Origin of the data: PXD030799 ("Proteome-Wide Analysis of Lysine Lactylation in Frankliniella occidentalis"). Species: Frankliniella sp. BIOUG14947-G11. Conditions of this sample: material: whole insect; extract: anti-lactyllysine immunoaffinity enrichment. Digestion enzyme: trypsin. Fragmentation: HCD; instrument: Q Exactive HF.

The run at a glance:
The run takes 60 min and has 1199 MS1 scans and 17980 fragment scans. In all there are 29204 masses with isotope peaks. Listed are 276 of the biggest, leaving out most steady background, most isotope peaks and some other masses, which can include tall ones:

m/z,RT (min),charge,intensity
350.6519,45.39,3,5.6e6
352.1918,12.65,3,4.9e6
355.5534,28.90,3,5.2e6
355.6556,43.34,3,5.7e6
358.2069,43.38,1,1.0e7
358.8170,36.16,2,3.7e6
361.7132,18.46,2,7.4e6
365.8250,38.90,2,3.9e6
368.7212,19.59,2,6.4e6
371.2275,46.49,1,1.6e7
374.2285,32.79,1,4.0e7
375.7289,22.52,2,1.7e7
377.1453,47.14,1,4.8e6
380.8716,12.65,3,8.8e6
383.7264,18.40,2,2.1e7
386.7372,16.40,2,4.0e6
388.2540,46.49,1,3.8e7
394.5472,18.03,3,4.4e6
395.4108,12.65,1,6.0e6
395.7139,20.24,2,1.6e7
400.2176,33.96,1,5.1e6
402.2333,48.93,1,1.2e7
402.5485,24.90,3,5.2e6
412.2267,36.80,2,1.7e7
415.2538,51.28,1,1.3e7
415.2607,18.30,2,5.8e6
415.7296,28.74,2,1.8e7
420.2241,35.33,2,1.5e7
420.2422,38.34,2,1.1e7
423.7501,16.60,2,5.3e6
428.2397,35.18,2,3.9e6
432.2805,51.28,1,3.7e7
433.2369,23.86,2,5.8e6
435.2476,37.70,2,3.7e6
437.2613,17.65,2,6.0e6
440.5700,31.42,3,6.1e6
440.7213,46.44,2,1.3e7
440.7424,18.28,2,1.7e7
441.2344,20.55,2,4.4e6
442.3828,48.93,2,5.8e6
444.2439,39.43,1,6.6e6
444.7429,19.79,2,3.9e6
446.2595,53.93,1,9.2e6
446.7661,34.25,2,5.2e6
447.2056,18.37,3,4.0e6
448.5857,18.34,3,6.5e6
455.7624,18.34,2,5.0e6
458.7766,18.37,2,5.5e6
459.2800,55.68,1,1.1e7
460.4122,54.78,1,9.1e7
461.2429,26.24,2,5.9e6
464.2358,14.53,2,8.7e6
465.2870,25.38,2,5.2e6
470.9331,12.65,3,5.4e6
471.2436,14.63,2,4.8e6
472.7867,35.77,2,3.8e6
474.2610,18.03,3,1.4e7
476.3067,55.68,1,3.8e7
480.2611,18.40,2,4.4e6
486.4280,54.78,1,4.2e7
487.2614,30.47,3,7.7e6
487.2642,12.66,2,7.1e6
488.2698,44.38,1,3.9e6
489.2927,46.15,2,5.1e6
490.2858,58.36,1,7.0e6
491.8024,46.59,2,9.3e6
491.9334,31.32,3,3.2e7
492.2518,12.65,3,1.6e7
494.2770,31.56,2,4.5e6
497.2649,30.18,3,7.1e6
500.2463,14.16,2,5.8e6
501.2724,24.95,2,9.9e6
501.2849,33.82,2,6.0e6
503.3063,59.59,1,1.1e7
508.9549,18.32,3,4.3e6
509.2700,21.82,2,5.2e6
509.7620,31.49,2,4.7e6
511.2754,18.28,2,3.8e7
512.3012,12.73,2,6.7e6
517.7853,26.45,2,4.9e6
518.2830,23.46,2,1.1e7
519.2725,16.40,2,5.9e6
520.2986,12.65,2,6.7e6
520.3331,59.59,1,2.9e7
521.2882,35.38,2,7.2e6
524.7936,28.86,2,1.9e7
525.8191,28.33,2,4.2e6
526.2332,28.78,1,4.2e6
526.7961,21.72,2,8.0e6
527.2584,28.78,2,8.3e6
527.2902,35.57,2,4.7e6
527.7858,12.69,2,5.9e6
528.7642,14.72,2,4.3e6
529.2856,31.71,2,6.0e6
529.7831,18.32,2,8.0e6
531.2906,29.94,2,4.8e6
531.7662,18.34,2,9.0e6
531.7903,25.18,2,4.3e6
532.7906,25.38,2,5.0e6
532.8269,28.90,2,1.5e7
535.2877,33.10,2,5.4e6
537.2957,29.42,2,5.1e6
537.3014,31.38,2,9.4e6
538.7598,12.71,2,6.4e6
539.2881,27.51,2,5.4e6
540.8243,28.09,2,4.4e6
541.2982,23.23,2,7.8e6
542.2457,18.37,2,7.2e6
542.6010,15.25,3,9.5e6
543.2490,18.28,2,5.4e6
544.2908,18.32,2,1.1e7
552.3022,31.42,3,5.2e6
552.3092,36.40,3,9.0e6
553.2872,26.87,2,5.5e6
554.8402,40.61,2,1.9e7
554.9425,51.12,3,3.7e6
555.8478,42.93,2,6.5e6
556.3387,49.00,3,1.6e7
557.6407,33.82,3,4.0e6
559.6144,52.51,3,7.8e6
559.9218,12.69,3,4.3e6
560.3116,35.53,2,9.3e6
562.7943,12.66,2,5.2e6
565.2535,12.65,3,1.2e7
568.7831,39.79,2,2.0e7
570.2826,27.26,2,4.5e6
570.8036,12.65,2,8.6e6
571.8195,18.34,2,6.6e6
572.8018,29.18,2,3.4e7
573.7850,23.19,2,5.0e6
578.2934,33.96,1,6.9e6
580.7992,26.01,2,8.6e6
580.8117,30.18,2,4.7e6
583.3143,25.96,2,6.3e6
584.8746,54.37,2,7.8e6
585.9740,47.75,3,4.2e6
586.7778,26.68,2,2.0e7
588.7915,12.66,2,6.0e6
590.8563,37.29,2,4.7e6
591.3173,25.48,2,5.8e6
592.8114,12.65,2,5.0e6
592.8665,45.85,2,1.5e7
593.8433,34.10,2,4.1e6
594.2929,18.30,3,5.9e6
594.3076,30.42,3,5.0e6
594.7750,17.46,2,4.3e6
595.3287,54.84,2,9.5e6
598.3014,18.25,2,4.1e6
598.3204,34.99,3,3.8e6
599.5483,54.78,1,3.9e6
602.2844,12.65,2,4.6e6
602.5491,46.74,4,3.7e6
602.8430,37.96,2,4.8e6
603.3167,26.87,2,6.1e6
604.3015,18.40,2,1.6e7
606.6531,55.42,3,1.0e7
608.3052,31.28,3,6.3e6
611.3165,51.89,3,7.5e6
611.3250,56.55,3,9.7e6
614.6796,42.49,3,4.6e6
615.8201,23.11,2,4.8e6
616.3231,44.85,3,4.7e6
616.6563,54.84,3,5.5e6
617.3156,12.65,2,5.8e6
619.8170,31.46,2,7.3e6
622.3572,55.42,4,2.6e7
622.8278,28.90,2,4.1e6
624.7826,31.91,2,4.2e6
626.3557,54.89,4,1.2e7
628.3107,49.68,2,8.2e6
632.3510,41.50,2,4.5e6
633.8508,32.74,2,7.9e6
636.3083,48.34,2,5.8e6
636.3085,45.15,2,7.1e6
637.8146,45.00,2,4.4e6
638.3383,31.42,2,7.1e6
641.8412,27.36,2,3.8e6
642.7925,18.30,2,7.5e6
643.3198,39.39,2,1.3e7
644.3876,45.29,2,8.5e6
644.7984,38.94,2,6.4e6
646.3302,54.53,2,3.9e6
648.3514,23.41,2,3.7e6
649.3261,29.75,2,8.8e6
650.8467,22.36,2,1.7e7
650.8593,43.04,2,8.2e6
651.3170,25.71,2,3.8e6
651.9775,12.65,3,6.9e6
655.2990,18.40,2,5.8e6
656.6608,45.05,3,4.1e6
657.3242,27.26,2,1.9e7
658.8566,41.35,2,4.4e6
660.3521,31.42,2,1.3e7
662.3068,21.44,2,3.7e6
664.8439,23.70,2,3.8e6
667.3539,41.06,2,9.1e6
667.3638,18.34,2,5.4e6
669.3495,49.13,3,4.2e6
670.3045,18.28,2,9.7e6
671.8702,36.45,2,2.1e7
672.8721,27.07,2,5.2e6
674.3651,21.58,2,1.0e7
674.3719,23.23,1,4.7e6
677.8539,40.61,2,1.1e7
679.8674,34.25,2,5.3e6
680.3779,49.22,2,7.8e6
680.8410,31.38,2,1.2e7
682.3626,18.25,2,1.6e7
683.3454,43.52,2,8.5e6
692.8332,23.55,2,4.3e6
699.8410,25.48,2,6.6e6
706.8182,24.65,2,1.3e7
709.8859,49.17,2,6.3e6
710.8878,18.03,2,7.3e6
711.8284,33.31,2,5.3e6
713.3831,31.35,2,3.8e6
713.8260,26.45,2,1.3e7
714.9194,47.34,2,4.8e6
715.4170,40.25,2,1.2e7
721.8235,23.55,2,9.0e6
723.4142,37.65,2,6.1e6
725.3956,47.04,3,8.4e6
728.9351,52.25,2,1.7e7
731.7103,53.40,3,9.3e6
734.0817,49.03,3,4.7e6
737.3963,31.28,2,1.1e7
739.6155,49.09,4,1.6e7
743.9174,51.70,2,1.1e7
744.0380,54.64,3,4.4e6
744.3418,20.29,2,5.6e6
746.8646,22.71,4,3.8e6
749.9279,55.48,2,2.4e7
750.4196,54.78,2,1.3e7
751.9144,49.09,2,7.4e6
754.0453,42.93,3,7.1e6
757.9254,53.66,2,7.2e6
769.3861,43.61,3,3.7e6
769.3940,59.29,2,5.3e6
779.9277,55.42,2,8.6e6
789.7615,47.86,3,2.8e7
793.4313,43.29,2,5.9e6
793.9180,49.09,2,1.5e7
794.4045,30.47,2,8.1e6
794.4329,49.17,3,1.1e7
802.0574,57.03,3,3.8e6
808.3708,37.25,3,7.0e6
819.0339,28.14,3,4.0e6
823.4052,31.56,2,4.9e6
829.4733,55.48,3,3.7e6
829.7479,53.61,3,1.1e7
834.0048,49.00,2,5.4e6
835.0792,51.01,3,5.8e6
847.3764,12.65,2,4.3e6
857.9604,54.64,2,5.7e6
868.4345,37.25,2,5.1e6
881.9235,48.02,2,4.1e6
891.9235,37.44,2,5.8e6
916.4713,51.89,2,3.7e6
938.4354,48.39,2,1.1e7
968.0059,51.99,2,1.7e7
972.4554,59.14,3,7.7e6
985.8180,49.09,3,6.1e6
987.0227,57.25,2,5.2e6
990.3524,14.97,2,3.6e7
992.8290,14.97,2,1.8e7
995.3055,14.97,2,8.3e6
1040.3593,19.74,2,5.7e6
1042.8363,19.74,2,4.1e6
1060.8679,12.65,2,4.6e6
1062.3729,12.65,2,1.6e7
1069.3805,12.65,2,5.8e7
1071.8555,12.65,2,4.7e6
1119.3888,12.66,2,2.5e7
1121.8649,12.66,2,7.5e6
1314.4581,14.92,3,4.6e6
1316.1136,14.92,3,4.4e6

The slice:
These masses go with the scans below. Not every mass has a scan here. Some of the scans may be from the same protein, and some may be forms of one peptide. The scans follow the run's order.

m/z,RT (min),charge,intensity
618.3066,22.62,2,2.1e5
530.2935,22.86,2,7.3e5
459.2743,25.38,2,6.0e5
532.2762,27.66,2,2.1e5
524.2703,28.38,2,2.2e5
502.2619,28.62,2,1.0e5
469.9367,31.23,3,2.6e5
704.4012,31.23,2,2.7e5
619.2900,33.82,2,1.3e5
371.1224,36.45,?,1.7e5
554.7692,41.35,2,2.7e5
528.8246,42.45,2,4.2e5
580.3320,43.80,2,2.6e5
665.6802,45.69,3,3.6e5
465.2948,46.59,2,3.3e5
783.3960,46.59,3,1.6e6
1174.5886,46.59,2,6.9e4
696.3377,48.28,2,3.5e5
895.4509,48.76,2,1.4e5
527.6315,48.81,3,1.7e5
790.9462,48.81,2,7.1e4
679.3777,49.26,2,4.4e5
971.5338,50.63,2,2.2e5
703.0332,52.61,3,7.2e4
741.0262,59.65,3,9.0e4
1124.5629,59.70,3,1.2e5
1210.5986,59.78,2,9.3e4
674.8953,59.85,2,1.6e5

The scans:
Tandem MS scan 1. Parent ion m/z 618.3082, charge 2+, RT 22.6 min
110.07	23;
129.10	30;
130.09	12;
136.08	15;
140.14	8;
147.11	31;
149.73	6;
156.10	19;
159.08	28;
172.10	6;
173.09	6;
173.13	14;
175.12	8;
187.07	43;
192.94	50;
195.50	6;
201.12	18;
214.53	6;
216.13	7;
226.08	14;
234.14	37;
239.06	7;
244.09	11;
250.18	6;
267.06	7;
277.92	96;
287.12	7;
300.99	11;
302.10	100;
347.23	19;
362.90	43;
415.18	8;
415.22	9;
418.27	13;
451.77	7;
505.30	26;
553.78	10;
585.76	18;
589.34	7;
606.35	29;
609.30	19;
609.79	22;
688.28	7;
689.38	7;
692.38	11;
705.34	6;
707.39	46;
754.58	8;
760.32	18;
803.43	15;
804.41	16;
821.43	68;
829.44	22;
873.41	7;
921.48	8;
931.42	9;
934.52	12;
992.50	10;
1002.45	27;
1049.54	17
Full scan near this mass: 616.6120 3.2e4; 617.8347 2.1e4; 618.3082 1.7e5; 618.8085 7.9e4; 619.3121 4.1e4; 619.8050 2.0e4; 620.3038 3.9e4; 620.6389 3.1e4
Putative IDs: {"DADLNTTSAK[Lactyl]K": 0.90}
Source protein: Uncharacterized protein LOC113203512 (LOC113203512, A0A6J1RYK9, Frankliniella occidentalis)
Annotated peaks:
129.10 y_1-H2O
130.09 y_1-NH3
147.11 y_1
159.08 a_2
187.07 b_2
302.10 b_3
347.23 y_2
415.18 b_4
418.27 y_3
505.30 y_4
606.35 y_5
689.38 y_6-H2O
707.39 y_6
803.43 y_7-H2O
804.41 y_7-NH3
821.43 y_7
934.52 y_8
1049.54 y_9

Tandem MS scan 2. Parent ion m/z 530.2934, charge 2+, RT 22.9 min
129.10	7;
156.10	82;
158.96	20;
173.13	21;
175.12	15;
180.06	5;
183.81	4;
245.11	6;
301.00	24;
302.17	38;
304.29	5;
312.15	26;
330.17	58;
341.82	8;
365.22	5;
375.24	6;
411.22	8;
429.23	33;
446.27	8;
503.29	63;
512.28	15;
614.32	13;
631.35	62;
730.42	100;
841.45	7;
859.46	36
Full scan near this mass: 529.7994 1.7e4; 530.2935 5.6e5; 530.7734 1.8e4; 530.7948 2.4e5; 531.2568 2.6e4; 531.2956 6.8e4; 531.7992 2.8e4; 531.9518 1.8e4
Putative IDs: {"K[Lactyl]EVQGASLR": 0.90}
Source protein: Glycerol-3-phosphate dehydrogenase (LOC113204853, A0A9C6U246, Frankliniella occidentalis)
Annotated peaks:
173.13 a_1
175.12 y_1
302.17 a_2
312.15 b_2-H2O
330.17 b_2
375.24 y_3
411.22 b_3-H2O
429.23 b_3
446.27 y_4
503.29 y_5
631.35 y_6
730.42 y_7
841.45 y_8-H2O
859.46 y_8

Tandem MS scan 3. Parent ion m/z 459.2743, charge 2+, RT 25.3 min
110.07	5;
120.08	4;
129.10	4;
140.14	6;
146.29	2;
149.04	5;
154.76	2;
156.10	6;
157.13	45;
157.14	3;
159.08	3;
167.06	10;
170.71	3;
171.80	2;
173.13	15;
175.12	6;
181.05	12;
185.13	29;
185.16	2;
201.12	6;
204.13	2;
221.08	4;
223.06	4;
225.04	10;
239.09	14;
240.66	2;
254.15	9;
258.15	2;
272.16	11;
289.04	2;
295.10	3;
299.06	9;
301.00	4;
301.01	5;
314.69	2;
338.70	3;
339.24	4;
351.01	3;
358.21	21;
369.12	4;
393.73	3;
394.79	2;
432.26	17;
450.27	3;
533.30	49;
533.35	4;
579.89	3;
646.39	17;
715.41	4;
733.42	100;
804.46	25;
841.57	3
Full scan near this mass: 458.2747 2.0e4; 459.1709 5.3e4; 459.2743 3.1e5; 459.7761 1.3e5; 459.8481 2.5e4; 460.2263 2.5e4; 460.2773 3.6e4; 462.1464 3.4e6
Putative IDs: {"LASLTGK[Lactyl]R": 0.90}
Source protein: Glycerol-3-phosphate dehydrogenase (LOC113204853, A0A9C6U246, Frankliniella occidentalis)
Annotated peaks:
157.13 a_2
159.08 int. AS
173.13 int. SL-CO
175.12 y_1
185.13 b_2
201.12 int. SL
254.15 b_3-H2O
258.15 int. GK[Lactyl]
272.16 b_3
314.69 y_5-H2O^2
358.21 y_2-NH3
393.73 y_7-H2O^2
432.26 y_3
450.27 prec-H2O^2
533.30 y_4
646.39 y_5
715.41 y_6-H2O
733.42 y_6
804.46 y_7

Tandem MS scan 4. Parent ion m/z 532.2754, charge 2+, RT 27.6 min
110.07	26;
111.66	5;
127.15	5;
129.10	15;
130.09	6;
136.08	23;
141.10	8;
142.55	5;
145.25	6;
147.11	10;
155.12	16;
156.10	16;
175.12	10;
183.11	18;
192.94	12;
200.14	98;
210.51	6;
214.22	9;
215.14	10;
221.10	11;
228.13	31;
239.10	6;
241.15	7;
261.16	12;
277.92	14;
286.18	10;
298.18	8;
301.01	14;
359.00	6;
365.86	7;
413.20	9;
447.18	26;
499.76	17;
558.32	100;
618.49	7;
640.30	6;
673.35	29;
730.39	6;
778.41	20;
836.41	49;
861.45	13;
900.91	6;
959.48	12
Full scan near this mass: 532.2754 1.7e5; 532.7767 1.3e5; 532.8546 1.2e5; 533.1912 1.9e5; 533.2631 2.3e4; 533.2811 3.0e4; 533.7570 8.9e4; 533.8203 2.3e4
Putative IDs: {"NLYDPK[Lactyl]NK": 0.90}
Source protein: Uncharacterized protein LOC113203512 (LOC113203512, A0A6J1RYK9, Frankliniella occidentalis)
Annotated peaks:
129.10 y_1-H2O
130.09 y_1-NH3
136.08 imm Y
147.11 y_1
200.14 a_2
228.13 b_2
261.16 y_2
298.18 int. PK[Lactyl]
413.20 int. DPK[Lactyl]
558.32 y_4
673.35 y_5
836.41 y_6

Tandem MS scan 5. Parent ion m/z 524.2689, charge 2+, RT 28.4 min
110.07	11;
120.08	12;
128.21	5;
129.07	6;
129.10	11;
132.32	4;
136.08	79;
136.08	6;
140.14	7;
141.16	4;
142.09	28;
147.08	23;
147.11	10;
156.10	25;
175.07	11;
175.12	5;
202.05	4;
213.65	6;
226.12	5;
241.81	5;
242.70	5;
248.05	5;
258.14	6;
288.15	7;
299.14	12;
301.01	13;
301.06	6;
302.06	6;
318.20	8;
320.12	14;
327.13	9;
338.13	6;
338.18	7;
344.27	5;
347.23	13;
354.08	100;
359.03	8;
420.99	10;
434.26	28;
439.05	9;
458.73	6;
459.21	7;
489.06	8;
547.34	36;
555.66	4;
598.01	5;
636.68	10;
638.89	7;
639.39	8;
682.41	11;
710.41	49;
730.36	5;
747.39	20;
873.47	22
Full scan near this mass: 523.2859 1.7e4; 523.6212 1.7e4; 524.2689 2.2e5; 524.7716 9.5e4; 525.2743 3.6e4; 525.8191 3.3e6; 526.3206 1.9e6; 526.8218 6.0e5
Putative IDs: {"SSYYLSK[Lactyl]K": 0.90}
Source protein: Glycerol-3-phosphate dehydrogenase (LOC113204853, A0A9C6U246, Frankliniella occidentalis)
Annotated peaks:
129.10 y_1-H2O
136.08 imm Y
147.08 a_2
147.11 y_1
175.07 b_2
320.12 b_3-H2O
338.13 b_3
347.23 y_2
434.26 y_3
547.34 y_4
710.41 y_5
873.47 y_6

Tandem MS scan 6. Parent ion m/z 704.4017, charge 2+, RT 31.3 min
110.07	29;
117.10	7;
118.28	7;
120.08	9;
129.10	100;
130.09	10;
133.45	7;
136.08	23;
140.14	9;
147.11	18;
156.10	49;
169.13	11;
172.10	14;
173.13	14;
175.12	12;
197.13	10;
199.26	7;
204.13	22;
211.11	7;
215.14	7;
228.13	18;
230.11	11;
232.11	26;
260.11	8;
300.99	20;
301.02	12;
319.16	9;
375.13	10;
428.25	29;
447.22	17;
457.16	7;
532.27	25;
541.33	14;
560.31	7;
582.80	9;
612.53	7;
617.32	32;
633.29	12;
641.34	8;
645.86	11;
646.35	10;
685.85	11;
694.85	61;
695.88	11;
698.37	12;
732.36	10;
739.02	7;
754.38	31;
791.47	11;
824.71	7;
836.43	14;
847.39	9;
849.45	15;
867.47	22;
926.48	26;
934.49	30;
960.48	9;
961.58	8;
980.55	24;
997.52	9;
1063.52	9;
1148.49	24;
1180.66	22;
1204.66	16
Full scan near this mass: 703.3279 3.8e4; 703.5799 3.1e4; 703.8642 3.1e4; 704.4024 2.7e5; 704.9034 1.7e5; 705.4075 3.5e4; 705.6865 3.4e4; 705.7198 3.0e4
Putative IDs: {"VQK[Lactyl]LIHGIGADGK": 0.90}
Source protein: Glycerol-3-phosphate dehydrogenase (LOC113204853, A0A9C6U246, Frankliniella occidentalis)
Annotated peaks:
110.07 imm H
129.10 y_1-H2O
130.09 y_1-NH3
147.11 y_1
204.13 y_2
211.11 b_2-NH3
228.13 b_2
319.16 y_3
428.25 b_3
447.22 y_5
541.33 b_4
617.32 y_7
645.86 y_12-H2O^2
646.35 y_12-NH3^2
695.88 prec-NH3^2
754.38 y_8
791.47 b_6
849.45 y_9-H2O
867.47 y_9
961.58 b_8
980.55 y_10
1180.66 y_11
1204.66 b_11

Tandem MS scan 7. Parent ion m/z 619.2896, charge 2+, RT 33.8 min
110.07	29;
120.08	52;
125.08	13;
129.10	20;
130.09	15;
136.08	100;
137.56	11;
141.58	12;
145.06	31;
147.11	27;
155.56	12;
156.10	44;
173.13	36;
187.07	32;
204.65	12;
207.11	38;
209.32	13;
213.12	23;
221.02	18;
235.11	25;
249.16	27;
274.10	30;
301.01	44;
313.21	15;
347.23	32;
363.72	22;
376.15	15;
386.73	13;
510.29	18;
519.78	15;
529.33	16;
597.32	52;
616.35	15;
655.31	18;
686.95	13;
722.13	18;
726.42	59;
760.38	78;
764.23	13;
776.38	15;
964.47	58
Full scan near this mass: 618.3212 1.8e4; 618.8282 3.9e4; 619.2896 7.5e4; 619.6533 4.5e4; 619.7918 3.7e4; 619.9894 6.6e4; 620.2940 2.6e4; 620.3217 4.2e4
Putative IDs: {"SGEGFYSYK[Lactyl]K": 0.90}
Source protein: Hydroxyacyl-coenzyme A dehydrogenase, mitochondrial (LOC113217276, A0A6J1TQ85, Frankliniella occidentalis)
Annotated peaks:
120.08 imm F
129.10 y_1-H2O
130.09 y_1-NH3
136.08 imm Y
145.06 b_2
147.11 y_1
187.07 int. GE
274.10 b_3
347.23 y_2
510.29 y_3
597.32 y_4
760.38 y_5
964.47 y_7

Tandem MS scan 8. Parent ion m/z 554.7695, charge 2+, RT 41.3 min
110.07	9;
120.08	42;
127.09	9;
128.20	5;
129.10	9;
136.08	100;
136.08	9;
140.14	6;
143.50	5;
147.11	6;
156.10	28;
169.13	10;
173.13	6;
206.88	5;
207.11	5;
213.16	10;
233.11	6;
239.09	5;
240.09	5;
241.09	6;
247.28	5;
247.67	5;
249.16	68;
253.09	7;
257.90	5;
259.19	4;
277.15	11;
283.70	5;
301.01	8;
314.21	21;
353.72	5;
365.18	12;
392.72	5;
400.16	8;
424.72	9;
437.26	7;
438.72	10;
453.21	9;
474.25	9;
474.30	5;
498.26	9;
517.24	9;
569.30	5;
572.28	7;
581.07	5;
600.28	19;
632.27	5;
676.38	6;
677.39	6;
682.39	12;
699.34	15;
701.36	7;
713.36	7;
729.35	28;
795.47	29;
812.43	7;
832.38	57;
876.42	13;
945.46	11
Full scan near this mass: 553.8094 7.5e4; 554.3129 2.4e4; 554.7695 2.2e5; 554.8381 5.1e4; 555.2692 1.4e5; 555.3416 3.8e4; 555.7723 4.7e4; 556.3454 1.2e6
Putative IDs: {"YLK[Lactyl]DHFVD": 0.90}
Source protein: Uncharacterized protein LOC113203512 (LOC113203512, A0A6J1RYK9, Frankliniella occidentalis)
Annotated peaks:
110.07 imm H
120.08 imm F
136.08 imm Y
233.11 y_2
249.16 a_2
253.09 int. DH
277.15 b_2
314.21 int. LK[Lactyl]
365.18 b_5^2
400.16 int. DHF
438.72 b_6^2
453.21 int. K[Lactyl]DH
517.24 y_4
600.28 int. K[Lactyl]DHF
632.27 y_5
701.36 a_5
729.35 b_5
832.38 y_6
876.42 b_6
945.46 y_7

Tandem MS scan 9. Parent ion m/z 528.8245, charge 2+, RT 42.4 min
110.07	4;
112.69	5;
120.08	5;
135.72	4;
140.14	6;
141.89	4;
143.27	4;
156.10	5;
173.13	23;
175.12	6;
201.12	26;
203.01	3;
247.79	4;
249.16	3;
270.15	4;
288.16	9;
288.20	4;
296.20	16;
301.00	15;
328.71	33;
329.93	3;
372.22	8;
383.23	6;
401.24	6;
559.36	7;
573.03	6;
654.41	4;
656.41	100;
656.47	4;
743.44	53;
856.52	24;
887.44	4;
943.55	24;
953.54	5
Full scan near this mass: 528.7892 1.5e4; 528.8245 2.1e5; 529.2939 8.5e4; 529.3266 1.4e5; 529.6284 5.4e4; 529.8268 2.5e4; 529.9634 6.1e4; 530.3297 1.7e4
Putative IDs: {"LSLSPAK[Lactyl]LR": 0.90}
Source protein: Delta-1-pyrroline-5-carboxylate synthase (LOC113217263, A0A9C6UC60, Frankliniella occidentalis)
Annotated peaks:
173.13 a_2
175.12 y_1
201.12 b_2
270.15 int. SLS-H2O
288.16 int. SLS
288.20 y_2
296.20 b_3-H2O
328.71 y_5^2
372.22 y_6^2
383.23 b_4-H2O
401.24 b_4
559.36 y_4
656.41 y_5
743.44 y_6
856.52 y_7
943.55 y_8

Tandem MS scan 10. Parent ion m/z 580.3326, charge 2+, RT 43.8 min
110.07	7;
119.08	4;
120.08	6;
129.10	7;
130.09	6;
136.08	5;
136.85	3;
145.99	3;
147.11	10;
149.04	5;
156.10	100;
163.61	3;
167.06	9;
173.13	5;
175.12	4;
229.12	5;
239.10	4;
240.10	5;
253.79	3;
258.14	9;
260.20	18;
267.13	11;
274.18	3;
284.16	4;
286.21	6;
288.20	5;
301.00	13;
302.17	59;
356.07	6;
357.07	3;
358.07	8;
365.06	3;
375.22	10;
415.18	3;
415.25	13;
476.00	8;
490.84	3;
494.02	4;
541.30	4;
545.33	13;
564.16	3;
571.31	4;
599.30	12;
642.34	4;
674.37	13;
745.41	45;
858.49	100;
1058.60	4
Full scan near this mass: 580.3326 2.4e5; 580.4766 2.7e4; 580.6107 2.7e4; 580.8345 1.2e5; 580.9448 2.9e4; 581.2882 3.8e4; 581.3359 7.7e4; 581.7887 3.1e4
Putative IDs: {"TK[Lactyl]LAEGLDLK": 0.90}
Source protein: Delta-1-pyrroline-5-carboxylate synthase (LOC113217263, A0A9C6UC60, Frankliniella occidentalis)
Annotated peaks:
129.10 y_1-H2O
130.09 y_1-NH3
147.11 y_1
229.12 int. LD
260.20 y_2
274.18 a_2
284.16 b_2-H2O
302.17 b_2
375.22 y_3
415.18 int. EGLD
415.25 b_3
545.33 y_5
674.37 y_6
745.41 y_7
858.49 y_8

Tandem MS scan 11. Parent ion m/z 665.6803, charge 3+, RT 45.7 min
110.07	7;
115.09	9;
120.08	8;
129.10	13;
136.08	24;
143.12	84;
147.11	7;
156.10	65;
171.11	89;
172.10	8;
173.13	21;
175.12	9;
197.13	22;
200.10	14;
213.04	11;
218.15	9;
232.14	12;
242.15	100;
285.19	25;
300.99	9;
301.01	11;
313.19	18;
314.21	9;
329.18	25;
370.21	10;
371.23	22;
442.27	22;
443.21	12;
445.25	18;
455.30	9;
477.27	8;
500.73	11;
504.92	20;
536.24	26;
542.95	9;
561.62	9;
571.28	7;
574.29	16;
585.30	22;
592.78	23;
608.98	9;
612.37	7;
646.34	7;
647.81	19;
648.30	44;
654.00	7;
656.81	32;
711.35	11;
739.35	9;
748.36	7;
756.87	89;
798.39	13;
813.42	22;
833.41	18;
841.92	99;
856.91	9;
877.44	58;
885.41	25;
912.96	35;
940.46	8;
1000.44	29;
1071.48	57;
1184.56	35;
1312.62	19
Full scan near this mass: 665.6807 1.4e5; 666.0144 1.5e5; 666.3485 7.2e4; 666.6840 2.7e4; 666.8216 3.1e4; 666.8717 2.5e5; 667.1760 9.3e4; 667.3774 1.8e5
Putative IDs: {"GLAAGLK[Lactyl]QIADSSHENVGR": 0.90}
Source protein: Delta-1-pyrroline-5-carboxylate synthase (LOC113217263, A0A9C6UC60, Frankliniella occidentalis)
Annotated peaks:
110.07 imm H
143.12 a_2
171.11 b_2
175.12 y_1
200.10 int. AAG
232.14 y_2
242.15 b_3
285.19 a_4
313.19 b_4
314.21 int. LK[Lactyl]
329.18 int. K[Lactyl]Q
370.21 b_5
371.23 int. GLK[Lactyl]
442.27 int. LK[Lactyl]Q
443.21 y_8^2
445.25 y_4
500.73 y_9^2
536.24 y_10^2
574.29 y_5
585.30 y_16^3
592.78 y_11^2
608.98 y_17^3
647.81 y_12-H2O^2
648.30 y_12-NH3^2
656.81 y_12^2
711.35 y_6
748.36 y_13-NH3^2
756.87 y_13^2
798.39 y_7
813.42 y_14^2
833.41 y_15-NH3^2
841.92 y_15^2
877.44 y_16^2
885.41 y_8
912.96 y_17^2
1000.44 y_9
1071.48 y_10
1184.56 y_11
1312.62 y_12

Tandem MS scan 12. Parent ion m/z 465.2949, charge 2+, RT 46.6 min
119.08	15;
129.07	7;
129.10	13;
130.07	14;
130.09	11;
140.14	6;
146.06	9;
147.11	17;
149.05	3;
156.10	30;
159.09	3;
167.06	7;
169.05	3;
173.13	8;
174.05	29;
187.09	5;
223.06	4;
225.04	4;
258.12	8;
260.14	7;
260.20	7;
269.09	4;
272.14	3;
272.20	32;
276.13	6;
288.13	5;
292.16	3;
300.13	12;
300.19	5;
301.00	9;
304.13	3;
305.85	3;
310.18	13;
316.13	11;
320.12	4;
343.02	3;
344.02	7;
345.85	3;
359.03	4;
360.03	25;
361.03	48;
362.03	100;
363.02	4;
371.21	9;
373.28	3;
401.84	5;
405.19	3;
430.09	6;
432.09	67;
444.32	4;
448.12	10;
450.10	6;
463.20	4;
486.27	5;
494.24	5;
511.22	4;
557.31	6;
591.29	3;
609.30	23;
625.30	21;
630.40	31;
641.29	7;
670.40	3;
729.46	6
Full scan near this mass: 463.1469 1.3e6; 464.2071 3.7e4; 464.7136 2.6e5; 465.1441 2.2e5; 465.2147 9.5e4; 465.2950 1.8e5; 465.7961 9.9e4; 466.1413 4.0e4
Putative IDs: {"K[Lactyl]VWAIIK": 0.90}
Source protein: Uncharacterized protein LOC113203512 (LOC113203512, A0A6J1RYK9, Frankliniella occidentalis)
Annotated peaks:
129.10 y_1-H2O
130.09 y_1-NH3
147.11 y_1
159.09 imm W
173.13 a_1
260.20 y_2
272.20 a_2
300.19 b_2
373.28 y_3
444.32 y_4
486.27 b_3
557.31 b_4
630.40 y_5
670.40 b_5
729.46 y_6

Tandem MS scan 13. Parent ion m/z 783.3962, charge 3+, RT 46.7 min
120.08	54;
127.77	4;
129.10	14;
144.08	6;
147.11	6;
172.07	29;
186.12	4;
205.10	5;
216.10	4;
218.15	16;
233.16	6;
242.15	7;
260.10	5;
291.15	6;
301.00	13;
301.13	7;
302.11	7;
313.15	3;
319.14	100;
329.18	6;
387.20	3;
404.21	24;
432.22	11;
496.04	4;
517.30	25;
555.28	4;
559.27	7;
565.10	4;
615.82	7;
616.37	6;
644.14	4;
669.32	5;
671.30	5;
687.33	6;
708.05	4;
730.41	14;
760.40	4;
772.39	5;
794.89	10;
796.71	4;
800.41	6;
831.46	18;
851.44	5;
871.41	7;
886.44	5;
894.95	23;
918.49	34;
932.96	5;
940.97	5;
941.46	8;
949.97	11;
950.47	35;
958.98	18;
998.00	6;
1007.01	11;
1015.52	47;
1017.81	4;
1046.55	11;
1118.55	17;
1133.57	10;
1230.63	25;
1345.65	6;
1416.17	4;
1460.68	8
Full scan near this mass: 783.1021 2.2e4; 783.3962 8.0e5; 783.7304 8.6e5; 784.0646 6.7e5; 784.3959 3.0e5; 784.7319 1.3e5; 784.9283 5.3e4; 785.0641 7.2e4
Putative IDs: {"NGFIQSLKDDPSQSTNVLGEAK": 0.99}
Source protein: Immunoglobulin G-binding protein A (spa, P38507, Staphylococcus aureus), a common contaminant
Annotated peaks:
120.08 imm F
129.10 y_1-H2O
144.08 a_2
147.11 y_1
172.07 b_2
205.10 int. GF
216.10 int. QS
218.15 y_2
242.15 int. IQ
291.15 a_3
301.13 b_3-H2O
302.11 b_3-NH3
313.15 int. PSQ
319.14 b_3
329.18 y_3-H2O
404.21 y_4
432.22 b_4
517.30 y_5
615.82 y_12^2
616.37 y_6
730.41 y_7
760.40 b_7
794.89 y_15^2
831.46 y_8
851.44 y_16^2
886.44 y_17-NH3^2
894.95 y_17^2
918.49 y_9
949.97 y_18-H2O^2
950.47 y_18-NH3^2
958.98 y_18^2
1007.01 y_19-NH3^2
1015.52 y_19^2
1046.55 y_10
1118.55 b_10
1133.57 y_11
1230.63 y_12
1345.65 y_13
1460.68 y_14

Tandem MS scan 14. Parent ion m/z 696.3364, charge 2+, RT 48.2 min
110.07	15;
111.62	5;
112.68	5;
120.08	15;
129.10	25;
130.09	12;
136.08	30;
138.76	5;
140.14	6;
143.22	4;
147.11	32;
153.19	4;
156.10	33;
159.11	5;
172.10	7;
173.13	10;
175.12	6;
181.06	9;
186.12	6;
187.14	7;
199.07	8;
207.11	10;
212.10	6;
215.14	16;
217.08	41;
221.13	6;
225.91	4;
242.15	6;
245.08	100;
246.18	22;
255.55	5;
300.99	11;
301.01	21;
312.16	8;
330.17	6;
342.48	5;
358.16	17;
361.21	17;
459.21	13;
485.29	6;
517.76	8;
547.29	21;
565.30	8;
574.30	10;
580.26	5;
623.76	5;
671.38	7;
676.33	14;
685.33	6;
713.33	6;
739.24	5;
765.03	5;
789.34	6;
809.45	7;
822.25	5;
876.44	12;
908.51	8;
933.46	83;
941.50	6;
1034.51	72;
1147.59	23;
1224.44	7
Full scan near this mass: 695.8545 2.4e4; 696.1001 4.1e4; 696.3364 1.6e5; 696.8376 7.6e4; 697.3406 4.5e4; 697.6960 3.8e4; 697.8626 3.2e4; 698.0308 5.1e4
Putative IDs: {"DELTGK[Lactyl]EWDVK": 0.90}
Source protein: Glycerol-3-phosphate dehydrogenase (LOC113204853, A0A9C6U246, Frankliniella occidentalis)
Annotated peaks:
129.10 y_1-H2O
130.09 y_1-NH3
147.11 y_1
187.14 int. LT-CO
215.14 int. LT
217.08 a_2
245.08 b_2
246.18 y_2
330.17 a_3
358.16 b_3
361.21 y_3
459.21 b_4
517.76 y_8^2
547.29 y_4
565.30 y_9-H2O^2
574.30 y_9^2
676.33 y_5
876.44 y_6
933.46 y_7
1034.51 y_8
1147.59 y_9

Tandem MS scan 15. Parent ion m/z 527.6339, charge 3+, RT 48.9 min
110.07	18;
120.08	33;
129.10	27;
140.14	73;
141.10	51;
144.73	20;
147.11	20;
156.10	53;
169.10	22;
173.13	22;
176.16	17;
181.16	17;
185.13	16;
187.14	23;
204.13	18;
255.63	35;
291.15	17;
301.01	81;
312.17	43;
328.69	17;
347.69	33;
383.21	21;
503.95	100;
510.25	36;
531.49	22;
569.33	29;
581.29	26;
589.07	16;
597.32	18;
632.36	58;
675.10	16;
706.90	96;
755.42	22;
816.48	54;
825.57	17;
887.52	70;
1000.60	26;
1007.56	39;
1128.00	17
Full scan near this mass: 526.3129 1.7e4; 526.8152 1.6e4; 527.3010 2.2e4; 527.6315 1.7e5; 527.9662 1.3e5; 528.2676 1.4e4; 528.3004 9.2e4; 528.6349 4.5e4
Putative IDs: {"APGFAHLAAIDK[Lactyl]LGK": 0.85}
Source protein: Complex I-49kD (LOC113209351, A0A6J1SMR3, Frankliniella occidentalis)
Annotated peaks:
110.07 imm H
120.08 imm F
129.10 y_1-H2O
141.10 a_2
147.11 y_1
169.10 b_2
185.13 int. LA
204.13 y_2
291.15 b_6^2
347.69 b_7^2
383.21 b_8^2
503.95 y_14^3
510.25 int. PGFAH
569.33 y_10^2
581.29 b_6
632.36 y_5
706.90 y_13^2
755.42 y_14^2
816.48 y_7
887.52 y_8
1000.60 y_9

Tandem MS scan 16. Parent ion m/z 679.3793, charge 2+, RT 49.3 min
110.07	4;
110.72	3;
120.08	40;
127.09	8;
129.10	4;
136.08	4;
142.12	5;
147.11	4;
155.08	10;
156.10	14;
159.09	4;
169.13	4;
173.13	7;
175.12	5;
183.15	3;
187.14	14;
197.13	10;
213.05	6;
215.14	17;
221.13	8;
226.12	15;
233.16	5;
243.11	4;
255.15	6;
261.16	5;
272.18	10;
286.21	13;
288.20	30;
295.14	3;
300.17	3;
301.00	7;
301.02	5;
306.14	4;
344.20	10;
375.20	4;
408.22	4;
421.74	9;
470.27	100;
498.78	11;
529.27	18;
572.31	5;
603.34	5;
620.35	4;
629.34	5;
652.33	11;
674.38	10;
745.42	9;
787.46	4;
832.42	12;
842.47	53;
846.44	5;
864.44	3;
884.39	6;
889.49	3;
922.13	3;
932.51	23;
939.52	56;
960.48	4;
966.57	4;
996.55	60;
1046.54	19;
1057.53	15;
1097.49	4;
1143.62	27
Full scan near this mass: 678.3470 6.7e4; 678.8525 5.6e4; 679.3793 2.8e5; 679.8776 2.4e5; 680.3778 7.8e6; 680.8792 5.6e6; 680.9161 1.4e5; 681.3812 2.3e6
Putative IDs: {"LTFGPPAAK[Lactyl]DLR": 0.90}
Source protein: Delta-1-pyrroline-5-carboxylate synthase (LOC113217263, A0A9C6UC60, Frankliniella occidentalis)
Annotated peaks:
120.08 imm F
127.09 int. GP-CO
155.08 int. GP
175.12 y_1
187.14 a_2
197.13 b_2-H2O
215.14 b_2
288.20 y_2
306.14 int. TFG
344.20 b_3-H2O
421.74 y_7^2
470.27 y_8^2
498.78 y_9^2
572.31 y_10^2
603.34 y_4
652.33 int. PPAAK[Lactyl]D
674.38 y_5
745.42 y_6
842.47 y_7
939.52 y_8
996.55 y_9
1143.62 y_10

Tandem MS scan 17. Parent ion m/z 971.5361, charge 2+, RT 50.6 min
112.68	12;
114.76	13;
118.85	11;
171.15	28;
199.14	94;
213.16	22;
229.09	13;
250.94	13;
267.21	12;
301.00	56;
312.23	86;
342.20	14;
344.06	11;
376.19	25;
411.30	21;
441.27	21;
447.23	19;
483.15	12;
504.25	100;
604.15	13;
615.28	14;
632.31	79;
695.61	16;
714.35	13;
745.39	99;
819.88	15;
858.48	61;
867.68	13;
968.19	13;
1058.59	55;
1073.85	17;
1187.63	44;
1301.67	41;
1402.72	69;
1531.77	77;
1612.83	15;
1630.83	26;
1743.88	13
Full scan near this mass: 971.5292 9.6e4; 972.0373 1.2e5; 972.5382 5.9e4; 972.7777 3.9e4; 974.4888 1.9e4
Putative IDs: {"VVLVETNEK[Lactyl]LLQGANSR": 0.90}
Source protein: Hydroxyacyl-coenzyme A dehydrogenase, mitochondrial (LOC113217276, A0A6J1TQ85, Frankliniella occidentalis)
Annotated peaks:
171.15 a_2
199.14 b_2
213.16 int. VL
312.23 b_3
342.20 int. LVE
376.19 y_3
411.30 b_4
441.27 int. VLVE
447.23 y_4
504.25 y_5
615.28 y_6-NH3
632.31 y_6
745.39 y_7
858.48 y_8
1058.59 y_9
1187.63 y_10
1301.67 y_11
1402.72 y_12
1531.77 y_13
1612.83 y_14-H2O
1630.83 y_14

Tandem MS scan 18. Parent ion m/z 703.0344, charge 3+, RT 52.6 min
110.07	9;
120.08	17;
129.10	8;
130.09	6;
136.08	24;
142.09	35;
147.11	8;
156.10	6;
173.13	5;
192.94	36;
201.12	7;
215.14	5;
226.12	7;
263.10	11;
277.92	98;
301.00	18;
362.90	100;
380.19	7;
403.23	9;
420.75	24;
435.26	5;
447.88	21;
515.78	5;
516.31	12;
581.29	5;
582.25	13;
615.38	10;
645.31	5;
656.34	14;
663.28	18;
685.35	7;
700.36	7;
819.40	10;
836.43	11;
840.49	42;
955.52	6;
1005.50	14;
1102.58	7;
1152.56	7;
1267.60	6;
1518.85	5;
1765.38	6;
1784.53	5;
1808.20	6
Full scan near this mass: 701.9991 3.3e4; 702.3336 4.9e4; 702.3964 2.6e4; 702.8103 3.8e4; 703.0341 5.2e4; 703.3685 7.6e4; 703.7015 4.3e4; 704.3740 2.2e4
Putative IDs: {"IEHLYYK[Carboxymethyl]FDPQVLQQK": 0.75}
Source protein: Eukaryotic translation initiation factor 3 subunit C (LOC113206813, A0A6J1SDU7, Frankliniella occidentalis), if the peptide is right
Annotated peaks:
110.07 imm H
120.08 imm F
129.10 y_1-H2O
130.09 y_1-NH3
136.08 imm Y
147.11 y_1
215.14 a_2
380.19 b_3
403.23 y_3
420.75 y_7^2
516.31 y_4
615.38 y_5
656.34 b_5
819.40 b_6
840.49 y_7
955.52 y_8
1005.50 b_7
1102.58 y_9
1152.56 b_8
1267.60 b_9

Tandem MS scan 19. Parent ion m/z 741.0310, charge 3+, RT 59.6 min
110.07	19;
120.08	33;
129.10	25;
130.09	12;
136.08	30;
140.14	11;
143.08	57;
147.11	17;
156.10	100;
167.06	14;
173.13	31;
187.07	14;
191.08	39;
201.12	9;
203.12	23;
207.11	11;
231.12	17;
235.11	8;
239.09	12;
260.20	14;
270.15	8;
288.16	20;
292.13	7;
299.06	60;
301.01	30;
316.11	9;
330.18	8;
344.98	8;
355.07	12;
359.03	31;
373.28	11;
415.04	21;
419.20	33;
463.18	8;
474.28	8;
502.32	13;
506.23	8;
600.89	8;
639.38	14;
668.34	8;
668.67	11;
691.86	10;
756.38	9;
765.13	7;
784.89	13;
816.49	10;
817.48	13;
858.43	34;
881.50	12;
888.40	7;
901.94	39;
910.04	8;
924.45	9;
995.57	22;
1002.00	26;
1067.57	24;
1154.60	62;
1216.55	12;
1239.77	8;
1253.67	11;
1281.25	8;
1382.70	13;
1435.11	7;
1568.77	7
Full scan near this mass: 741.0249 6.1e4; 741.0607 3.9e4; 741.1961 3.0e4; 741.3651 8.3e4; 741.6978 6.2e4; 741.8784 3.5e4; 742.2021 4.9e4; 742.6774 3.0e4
Putative IDs: {"SMK[Lactyl]SFGEEVSGEELHEILK": 0.90}
Source protein: Glycerol-3-phosphate dehydrogenase (LOC113204853, A0A9C6U246, Frankliniella occidentalis)
Annotated peaks:
110.07 imm H
120.08 imm F
129.10 y_1-H2O
130.09 y_1-NH3
147.11 y_1
191.08 a_2
260.20 y_2
292.13 int. SFG
316.11 int. GEE
373.28 y_3
419.20 b_3
463.18 int. FGEE
502.32 y_4
506.23 b_4
639.38 y_5
668.34 y_17^3
668.67 y_17^3 13C
691.86 y_12^2
756.38 y_13^2
784.89 y_14^2
858.43 y_15^2
881.50 y_7
901.94 y_16^2
1002.00 y_17^2
1067.57 y_9
1154.60 y_10
1253.67 y_11
1568.77 y_14

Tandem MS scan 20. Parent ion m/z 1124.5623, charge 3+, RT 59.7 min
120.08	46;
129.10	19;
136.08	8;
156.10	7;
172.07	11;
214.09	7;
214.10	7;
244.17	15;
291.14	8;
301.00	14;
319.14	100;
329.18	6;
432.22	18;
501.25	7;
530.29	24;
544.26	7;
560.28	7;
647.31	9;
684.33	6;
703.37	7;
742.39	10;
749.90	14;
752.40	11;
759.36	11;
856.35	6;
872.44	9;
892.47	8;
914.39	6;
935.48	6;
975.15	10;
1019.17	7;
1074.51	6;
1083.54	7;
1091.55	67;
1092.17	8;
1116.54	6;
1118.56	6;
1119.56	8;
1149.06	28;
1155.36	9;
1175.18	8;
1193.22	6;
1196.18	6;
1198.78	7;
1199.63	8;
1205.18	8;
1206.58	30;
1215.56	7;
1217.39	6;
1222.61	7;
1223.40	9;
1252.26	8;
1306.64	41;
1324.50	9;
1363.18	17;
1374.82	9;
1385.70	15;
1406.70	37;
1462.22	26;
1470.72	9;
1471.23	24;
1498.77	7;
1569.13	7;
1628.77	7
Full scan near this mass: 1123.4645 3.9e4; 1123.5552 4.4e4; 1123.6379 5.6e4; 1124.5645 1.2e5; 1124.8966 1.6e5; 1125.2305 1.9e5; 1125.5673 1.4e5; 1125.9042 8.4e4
Putative IDs: {"NGFIQSLK[Lactyl]DDPSQSANVLGEAQKLNDSQAPK": 0.90}
Source protein: Immunoglobulin G-binding protein A (spa, P38507, Staphylococcus aureus), a common contaminant
Annotated peaks:
120.08 imm F
129.10 y_1-H2O
172.07 b_2
244.17 y_2
291.14 a_3
319.14 b_3
329.18 int. IQS
432.22 b_4
530.29 y_5
544.26 int. LK[Lactyl]DD
560.28 b_5
647.31 b_6
742.39 b_7-H2O
749.90 y_14^2
759.36 y_7
872.44 y_8
935.48 y_18^2
1091.55 y_21^2
1118.56 prec-H2O^3
1149.06 y_22^2
1199.63 y_11
1206.58 y_23^2
1306.64 y_24^2
1363.18 y_25^2
1385.70 y_13
1406.70 y_26^2
1462.22 y_27-NH3^2
1470.72 y_27^2
1471.23 y_27^2 13C
1498.77 y_14

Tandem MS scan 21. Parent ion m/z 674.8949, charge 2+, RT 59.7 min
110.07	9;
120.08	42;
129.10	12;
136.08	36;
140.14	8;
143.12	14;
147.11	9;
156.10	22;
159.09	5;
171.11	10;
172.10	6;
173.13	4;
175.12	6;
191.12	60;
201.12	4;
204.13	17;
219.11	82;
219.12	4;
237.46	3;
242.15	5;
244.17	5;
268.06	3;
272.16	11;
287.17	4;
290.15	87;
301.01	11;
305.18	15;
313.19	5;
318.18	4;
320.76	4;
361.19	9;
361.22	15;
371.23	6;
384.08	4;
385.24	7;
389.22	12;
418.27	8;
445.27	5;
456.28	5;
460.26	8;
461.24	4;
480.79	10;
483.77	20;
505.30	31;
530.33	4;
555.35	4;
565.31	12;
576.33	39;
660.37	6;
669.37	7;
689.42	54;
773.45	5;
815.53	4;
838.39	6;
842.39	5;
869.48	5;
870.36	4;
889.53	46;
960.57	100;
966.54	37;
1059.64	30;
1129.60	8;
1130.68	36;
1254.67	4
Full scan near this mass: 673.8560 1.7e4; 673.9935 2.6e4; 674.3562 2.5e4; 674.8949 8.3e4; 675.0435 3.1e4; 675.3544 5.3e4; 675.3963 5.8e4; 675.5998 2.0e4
Putative IDs: {"AFAVAK[Lactyl]LASLTGK": 0.90}
Source protein: Glycerol-3-phosphate dehydrogenase (LOC113204853, A0A9C6U246, Frankliniella occidentalis)
Annotated peaks:
120.08 imm F
129.10 y_1-H2O
143.12 int. AV-CO
147.11 y_1
171.11 int. AV
173.13 int. SL-CO
191.12 a_2
201.12 int. SL
204.13 y_2
219.11 b_2
242.15 int. AVA
244.17 int. AK[Lactyl]-CO
272.16 int. AK[Lactyl]
287.17 y_3-H2O
290.15 b_3
305.18 y_3
318.18 int. FAV
361.22 a_4
371.23 int. VAK[Lactyl]
385.24 int. AK[Lactyl]L
389.22 b_4
418.27 y_4
445.27 y_8^2
456.28 int. AK[Lactyl]LA
460.26 b_5
480.79 y_9^2
505.30 y_5
530.33 y_10^2
576.33 y_6
660.37 b_6
689.42 y_7
773.45 b_7
889.53 y_8
960.57 y_9
1059.64 y_10
1130.68 y_11

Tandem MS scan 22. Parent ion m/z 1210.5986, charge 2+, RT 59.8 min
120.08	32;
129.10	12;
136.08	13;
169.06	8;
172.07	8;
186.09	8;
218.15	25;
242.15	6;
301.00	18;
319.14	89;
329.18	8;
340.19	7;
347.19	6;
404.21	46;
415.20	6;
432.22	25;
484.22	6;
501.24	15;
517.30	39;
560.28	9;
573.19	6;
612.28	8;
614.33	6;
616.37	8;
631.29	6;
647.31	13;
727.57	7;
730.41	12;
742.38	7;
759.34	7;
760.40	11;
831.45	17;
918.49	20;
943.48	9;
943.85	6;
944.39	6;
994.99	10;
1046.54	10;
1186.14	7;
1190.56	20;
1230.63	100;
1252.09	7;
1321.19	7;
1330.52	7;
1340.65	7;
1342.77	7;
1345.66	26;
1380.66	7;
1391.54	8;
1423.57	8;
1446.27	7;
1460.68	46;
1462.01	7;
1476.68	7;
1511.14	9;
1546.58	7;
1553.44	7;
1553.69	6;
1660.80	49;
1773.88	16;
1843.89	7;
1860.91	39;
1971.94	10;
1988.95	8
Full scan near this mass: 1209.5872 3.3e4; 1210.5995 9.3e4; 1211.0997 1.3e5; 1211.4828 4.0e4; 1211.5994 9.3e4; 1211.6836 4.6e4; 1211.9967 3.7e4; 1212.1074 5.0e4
Relative to scan 13, the neutral mass is about 72.02 Da heavier. The peaks in common include that scan's y_6, y_7, y_8, y_9, y_10, y_12, y_13 and y_14. Moved by the same mass, divided by the ion's charge: that scan's b_10 to 1190.56, y_18^2 to 994.99.
Putative IDs: {"NGFIQSLK[Lactyl]DDPSQSTNVLGEAK": 0.90}
Source protein: Immunoglobulin G-binding protein A (spa, P38507, Staphylococcus aureus), a common contaminant
Annotated peaks:
120.08 imm F
129.10 y_1-H2O
172.07 b_2
218.15 y_2
242.15 int. IQ
319.14 b_3
329.18 y_3-H2O
347.19 y_3
404.21 y_4
415.20 b_4-NH3
432.22 b_4
517.30 y_5
560.28 b_5
616.37 y_6
647.31 b_6
730.41 y_7
742.38 b_7-H2O
760.40 b_7
831.45 y_8
918.49 y_9
943.48 b_8-NH3
994.99 y_18^2
1046.54 y_10
1190.56 b_10
1230.63 y_12
1345.66 y_13
1460.68 y_14
1660.80 y_15
1773.88 y_16
1843.89 y_17-NH3
1860.91 y_17
1971.94 y_18-NH3
1988.95 y_18

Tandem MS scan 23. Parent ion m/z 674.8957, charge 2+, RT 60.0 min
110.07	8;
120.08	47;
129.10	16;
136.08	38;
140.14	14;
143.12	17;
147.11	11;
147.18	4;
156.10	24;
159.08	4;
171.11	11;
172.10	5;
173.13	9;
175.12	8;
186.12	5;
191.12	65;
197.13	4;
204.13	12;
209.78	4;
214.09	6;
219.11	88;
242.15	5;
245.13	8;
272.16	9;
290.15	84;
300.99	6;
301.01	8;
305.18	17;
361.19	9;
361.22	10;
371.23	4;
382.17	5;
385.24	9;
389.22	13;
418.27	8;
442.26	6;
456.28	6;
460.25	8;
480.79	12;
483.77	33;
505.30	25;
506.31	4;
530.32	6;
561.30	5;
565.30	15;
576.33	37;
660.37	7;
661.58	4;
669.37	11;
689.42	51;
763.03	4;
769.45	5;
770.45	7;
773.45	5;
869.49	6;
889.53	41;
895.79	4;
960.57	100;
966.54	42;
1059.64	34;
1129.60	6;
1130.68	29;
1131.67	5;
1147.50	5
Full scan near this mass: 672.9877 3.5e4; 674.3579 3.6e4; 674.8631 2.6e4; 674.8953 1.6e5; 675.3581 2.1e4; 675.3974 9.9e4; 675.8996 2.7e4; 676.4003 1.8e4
Same precursor as scan 21 and at about the same time. Shared peaks include that scan's y_6, y_7, y_8, y_9, y_9^2, y_10, y_10^2 and y_11.
Putative IDs: {"AFAVAK[Lactyl]LASLTGK": 0.90}
Source protein: Glycerol-3-phosphate dehydrogenase (LOC113204853, A0A9C6U246, Frankliniella occidentalis)
Annotated peaks:
120.08 imm F
129.10 y_1-H2O
143.12 int. AV-CO
147.11 y_1
159.08 int. AS
171.11 int. AV
186.12 y_2-H2O
191.12 a_2
204.13 y_2
219.11 b_2
242.15 int. AVA
272.16 int. AK[Lactyl]
290.15 b_3
305.18 y_3
361.22 a_4
371.23 int. VAK[Lactyl]
385.24 int. AK[Lactyl]L
389.22 b_4
418.27 y_4
442.26 int. AVAK[Lactyl]
456.28 int. AK[Lactyl]LA
460.25 b_5
480.79 y_9^2
505.30 y_5
530.32 y_10^2
576.33 y_6
660.37 b_6
689.42 y_7
773.45 b_7
889.53 y_8
960.57 y_9
1059.64 y_10
1130.68 y_11

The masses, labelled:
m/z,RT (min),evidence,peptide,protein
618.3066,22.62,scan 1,DADLNTTSAK[Lactyl]K,Uncharacterized protein LOC113203512 (A0A6J1RYK9)
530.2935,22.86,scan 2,K[Lactyl]EVQGASLR,Glycerol-3-phosphate dehydrogenase (A0A9C6U246)
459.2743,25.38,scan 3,LASLTGK[Lactyl]R,Glycerol-3-phosphate dehydrogenase (A0A9C6U246)
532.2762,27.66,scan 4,NLYDPK[Lactyl]NK,Uncharacterized protein LOC113203512 (A0A6J1RYK9)
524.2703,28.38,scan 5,SSYYLSK[Lactyl]K,Glycerol-3-phosphate dehydrogenase (A0A9C6U246)
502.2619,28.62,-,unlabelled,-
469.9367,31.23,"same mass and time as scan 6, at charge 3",VQK[Lactyl]LIHGIGADGK,Glycerol-3-phosphate dehydrogenase (A0A9C6U246)
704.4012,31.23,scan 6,VQK[Lactyl]LIHGIGADGK,Glycerol-3-phosphate dehydrogenase (A0A9C6U246)
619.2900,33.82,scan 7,SGEGFYSYK[Lactyl]K,"Hydroxyacyl-coenzyme A dehydrogenase, mitochondrial (A0A6J1TQ85)"
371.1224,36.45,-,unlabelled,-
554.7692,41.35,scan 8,YLK[Lactyl]DHFVD,Uncharacterized protein LOC113203512 (A0A6J1RYK9)
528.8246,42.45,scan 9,LSLSPAK[Lactyl]LR,Delta-1-pyrroline-5-carboxylate synthase (A0A9C6UC60)
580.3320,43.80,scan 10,TK[Lactyl]LAEGLDLK,Delta-1-pyrroline-5-carboxylate synthase (A0A9C6UC60)
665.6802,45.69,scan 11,GLAAGLK[Lactyl]QIADSSHENVGR,Delta-1-pyrroline-5-carboxylate synthase (A0A9C6UC60)
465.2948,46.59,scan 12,K[Lactyl]VWAIIK,Uncharacterized protein LOC113203512 (A0A6J1RYK9)
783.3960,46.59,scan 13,NGFIQSLKDDPSQSTNVLGEAK,"spa of Staphylococcus aureus, a contaminant"
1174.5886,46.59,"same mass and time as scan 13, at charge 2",NGFIQSLKDDPSQSTNVLGEAK,"spa of Staphylococcus aureus, a contaminant"
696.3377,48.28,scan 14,DELTGK[Lactyl]EWDVK,Glycerol-3-phosphate dehydrogenase (A0A9C6U246)
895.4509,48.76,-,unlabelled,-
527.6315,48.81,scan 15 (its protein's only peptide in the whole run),APGFAHLAAIDK[Lactyl]LGK,Complex I-49kD (A0A6J1SMR3) (rests on one peptide)
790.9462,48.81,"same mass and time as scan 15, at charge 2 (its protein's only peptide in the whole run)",APGFAHLAAIDK[Lactyl]LGK,Complex I-49kD (A0A6J1SMR3) (rests on one peptide)
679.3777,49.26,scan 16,LTFGPPAAK[Lactyl]DLR,Delta-1-pyrroline-5-carboxylate synthase (A0A9C6UC60)
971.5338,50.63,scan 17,VVLVETNEK[Lactyl]LLQGANSR,"Hydroxyacyl-coenzyme A dehydrogenase, mitochondrial (A0A6J1TQ85)"
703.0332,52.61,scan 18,IEHLYYK[Carboxymethyl]FDPQVLQQK (uncertain),"Eukaryotic translation initiation factor 3 subunit C (A0A6J1SDU7), if the peptide is right"
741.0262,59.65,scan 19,SMK[Lactyl]SFGEEVSGEELHEILK,Glycerol-3-phosphate dehydrogenase (A0A9C6U246)
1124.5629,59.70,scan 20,NGFIQSLK[Lactyl]DDPSQSANVLGEAQKLNDSQAPK,"spa of Staphylococcus aureus, a contaminant"
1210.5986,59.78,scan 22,NGFIQSLK[Lactyl]DDPSQSTNVLGEAK,"spa of Staphylococcus aureus, a contaminant"
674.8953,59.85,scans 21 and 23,AFAVAK[Lactyl]LASLTGK,Glycerol-3-phosphate dehydrogenase (A0A9C6U246)

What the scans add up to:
- Scans 1, 4, 8 and 12: 4 peptides of Uncharacterized protein LOC113203512 (LOC113203512, A0A6J1RYK9, Frankliniella occidentalis). These scans cover residues 19-29, 205-211, 214-221 and 247-254 of its 254 residues.
- Scans 2, 3, 5, 6, 14, 19, 21 and 23: 7 peptides of Glycerol-3-phosphate dehydrogenase (LOC113204853, A0A9C6U246, Frankliniella occidentalis). These scans cover residues 189-196, 247-279, 504-517 and 649-667 of its 732 residues.
- Scans 7 and 17: 2 peptides of Hydroxyacyl-coenzyme A dehydrogenase, mitochondrial (LOC113217276, A0A6J1TQ85, Frankliniella occidentalis). These scans cover residues 48-64 and 301-310 of its 311 residues.
- Scans 9, 10, 11 and 16: 4 peptides of Delta-1-pyrroline-5-carboxylate synthase (LOC113217263, A0A9C6UC60, Frankliniella occidentalis). These scans cover residues 417-444, 449-458 and 645-656 of its 781 residues.
- Scans 13, 20 and 22: 2 peptides of Immunoglobulin G-binding protein A (spa, P38507, Staphylococcus aureus), a common contaminant. These scans cover residues 62-92 and 123-144 of its 508 residues.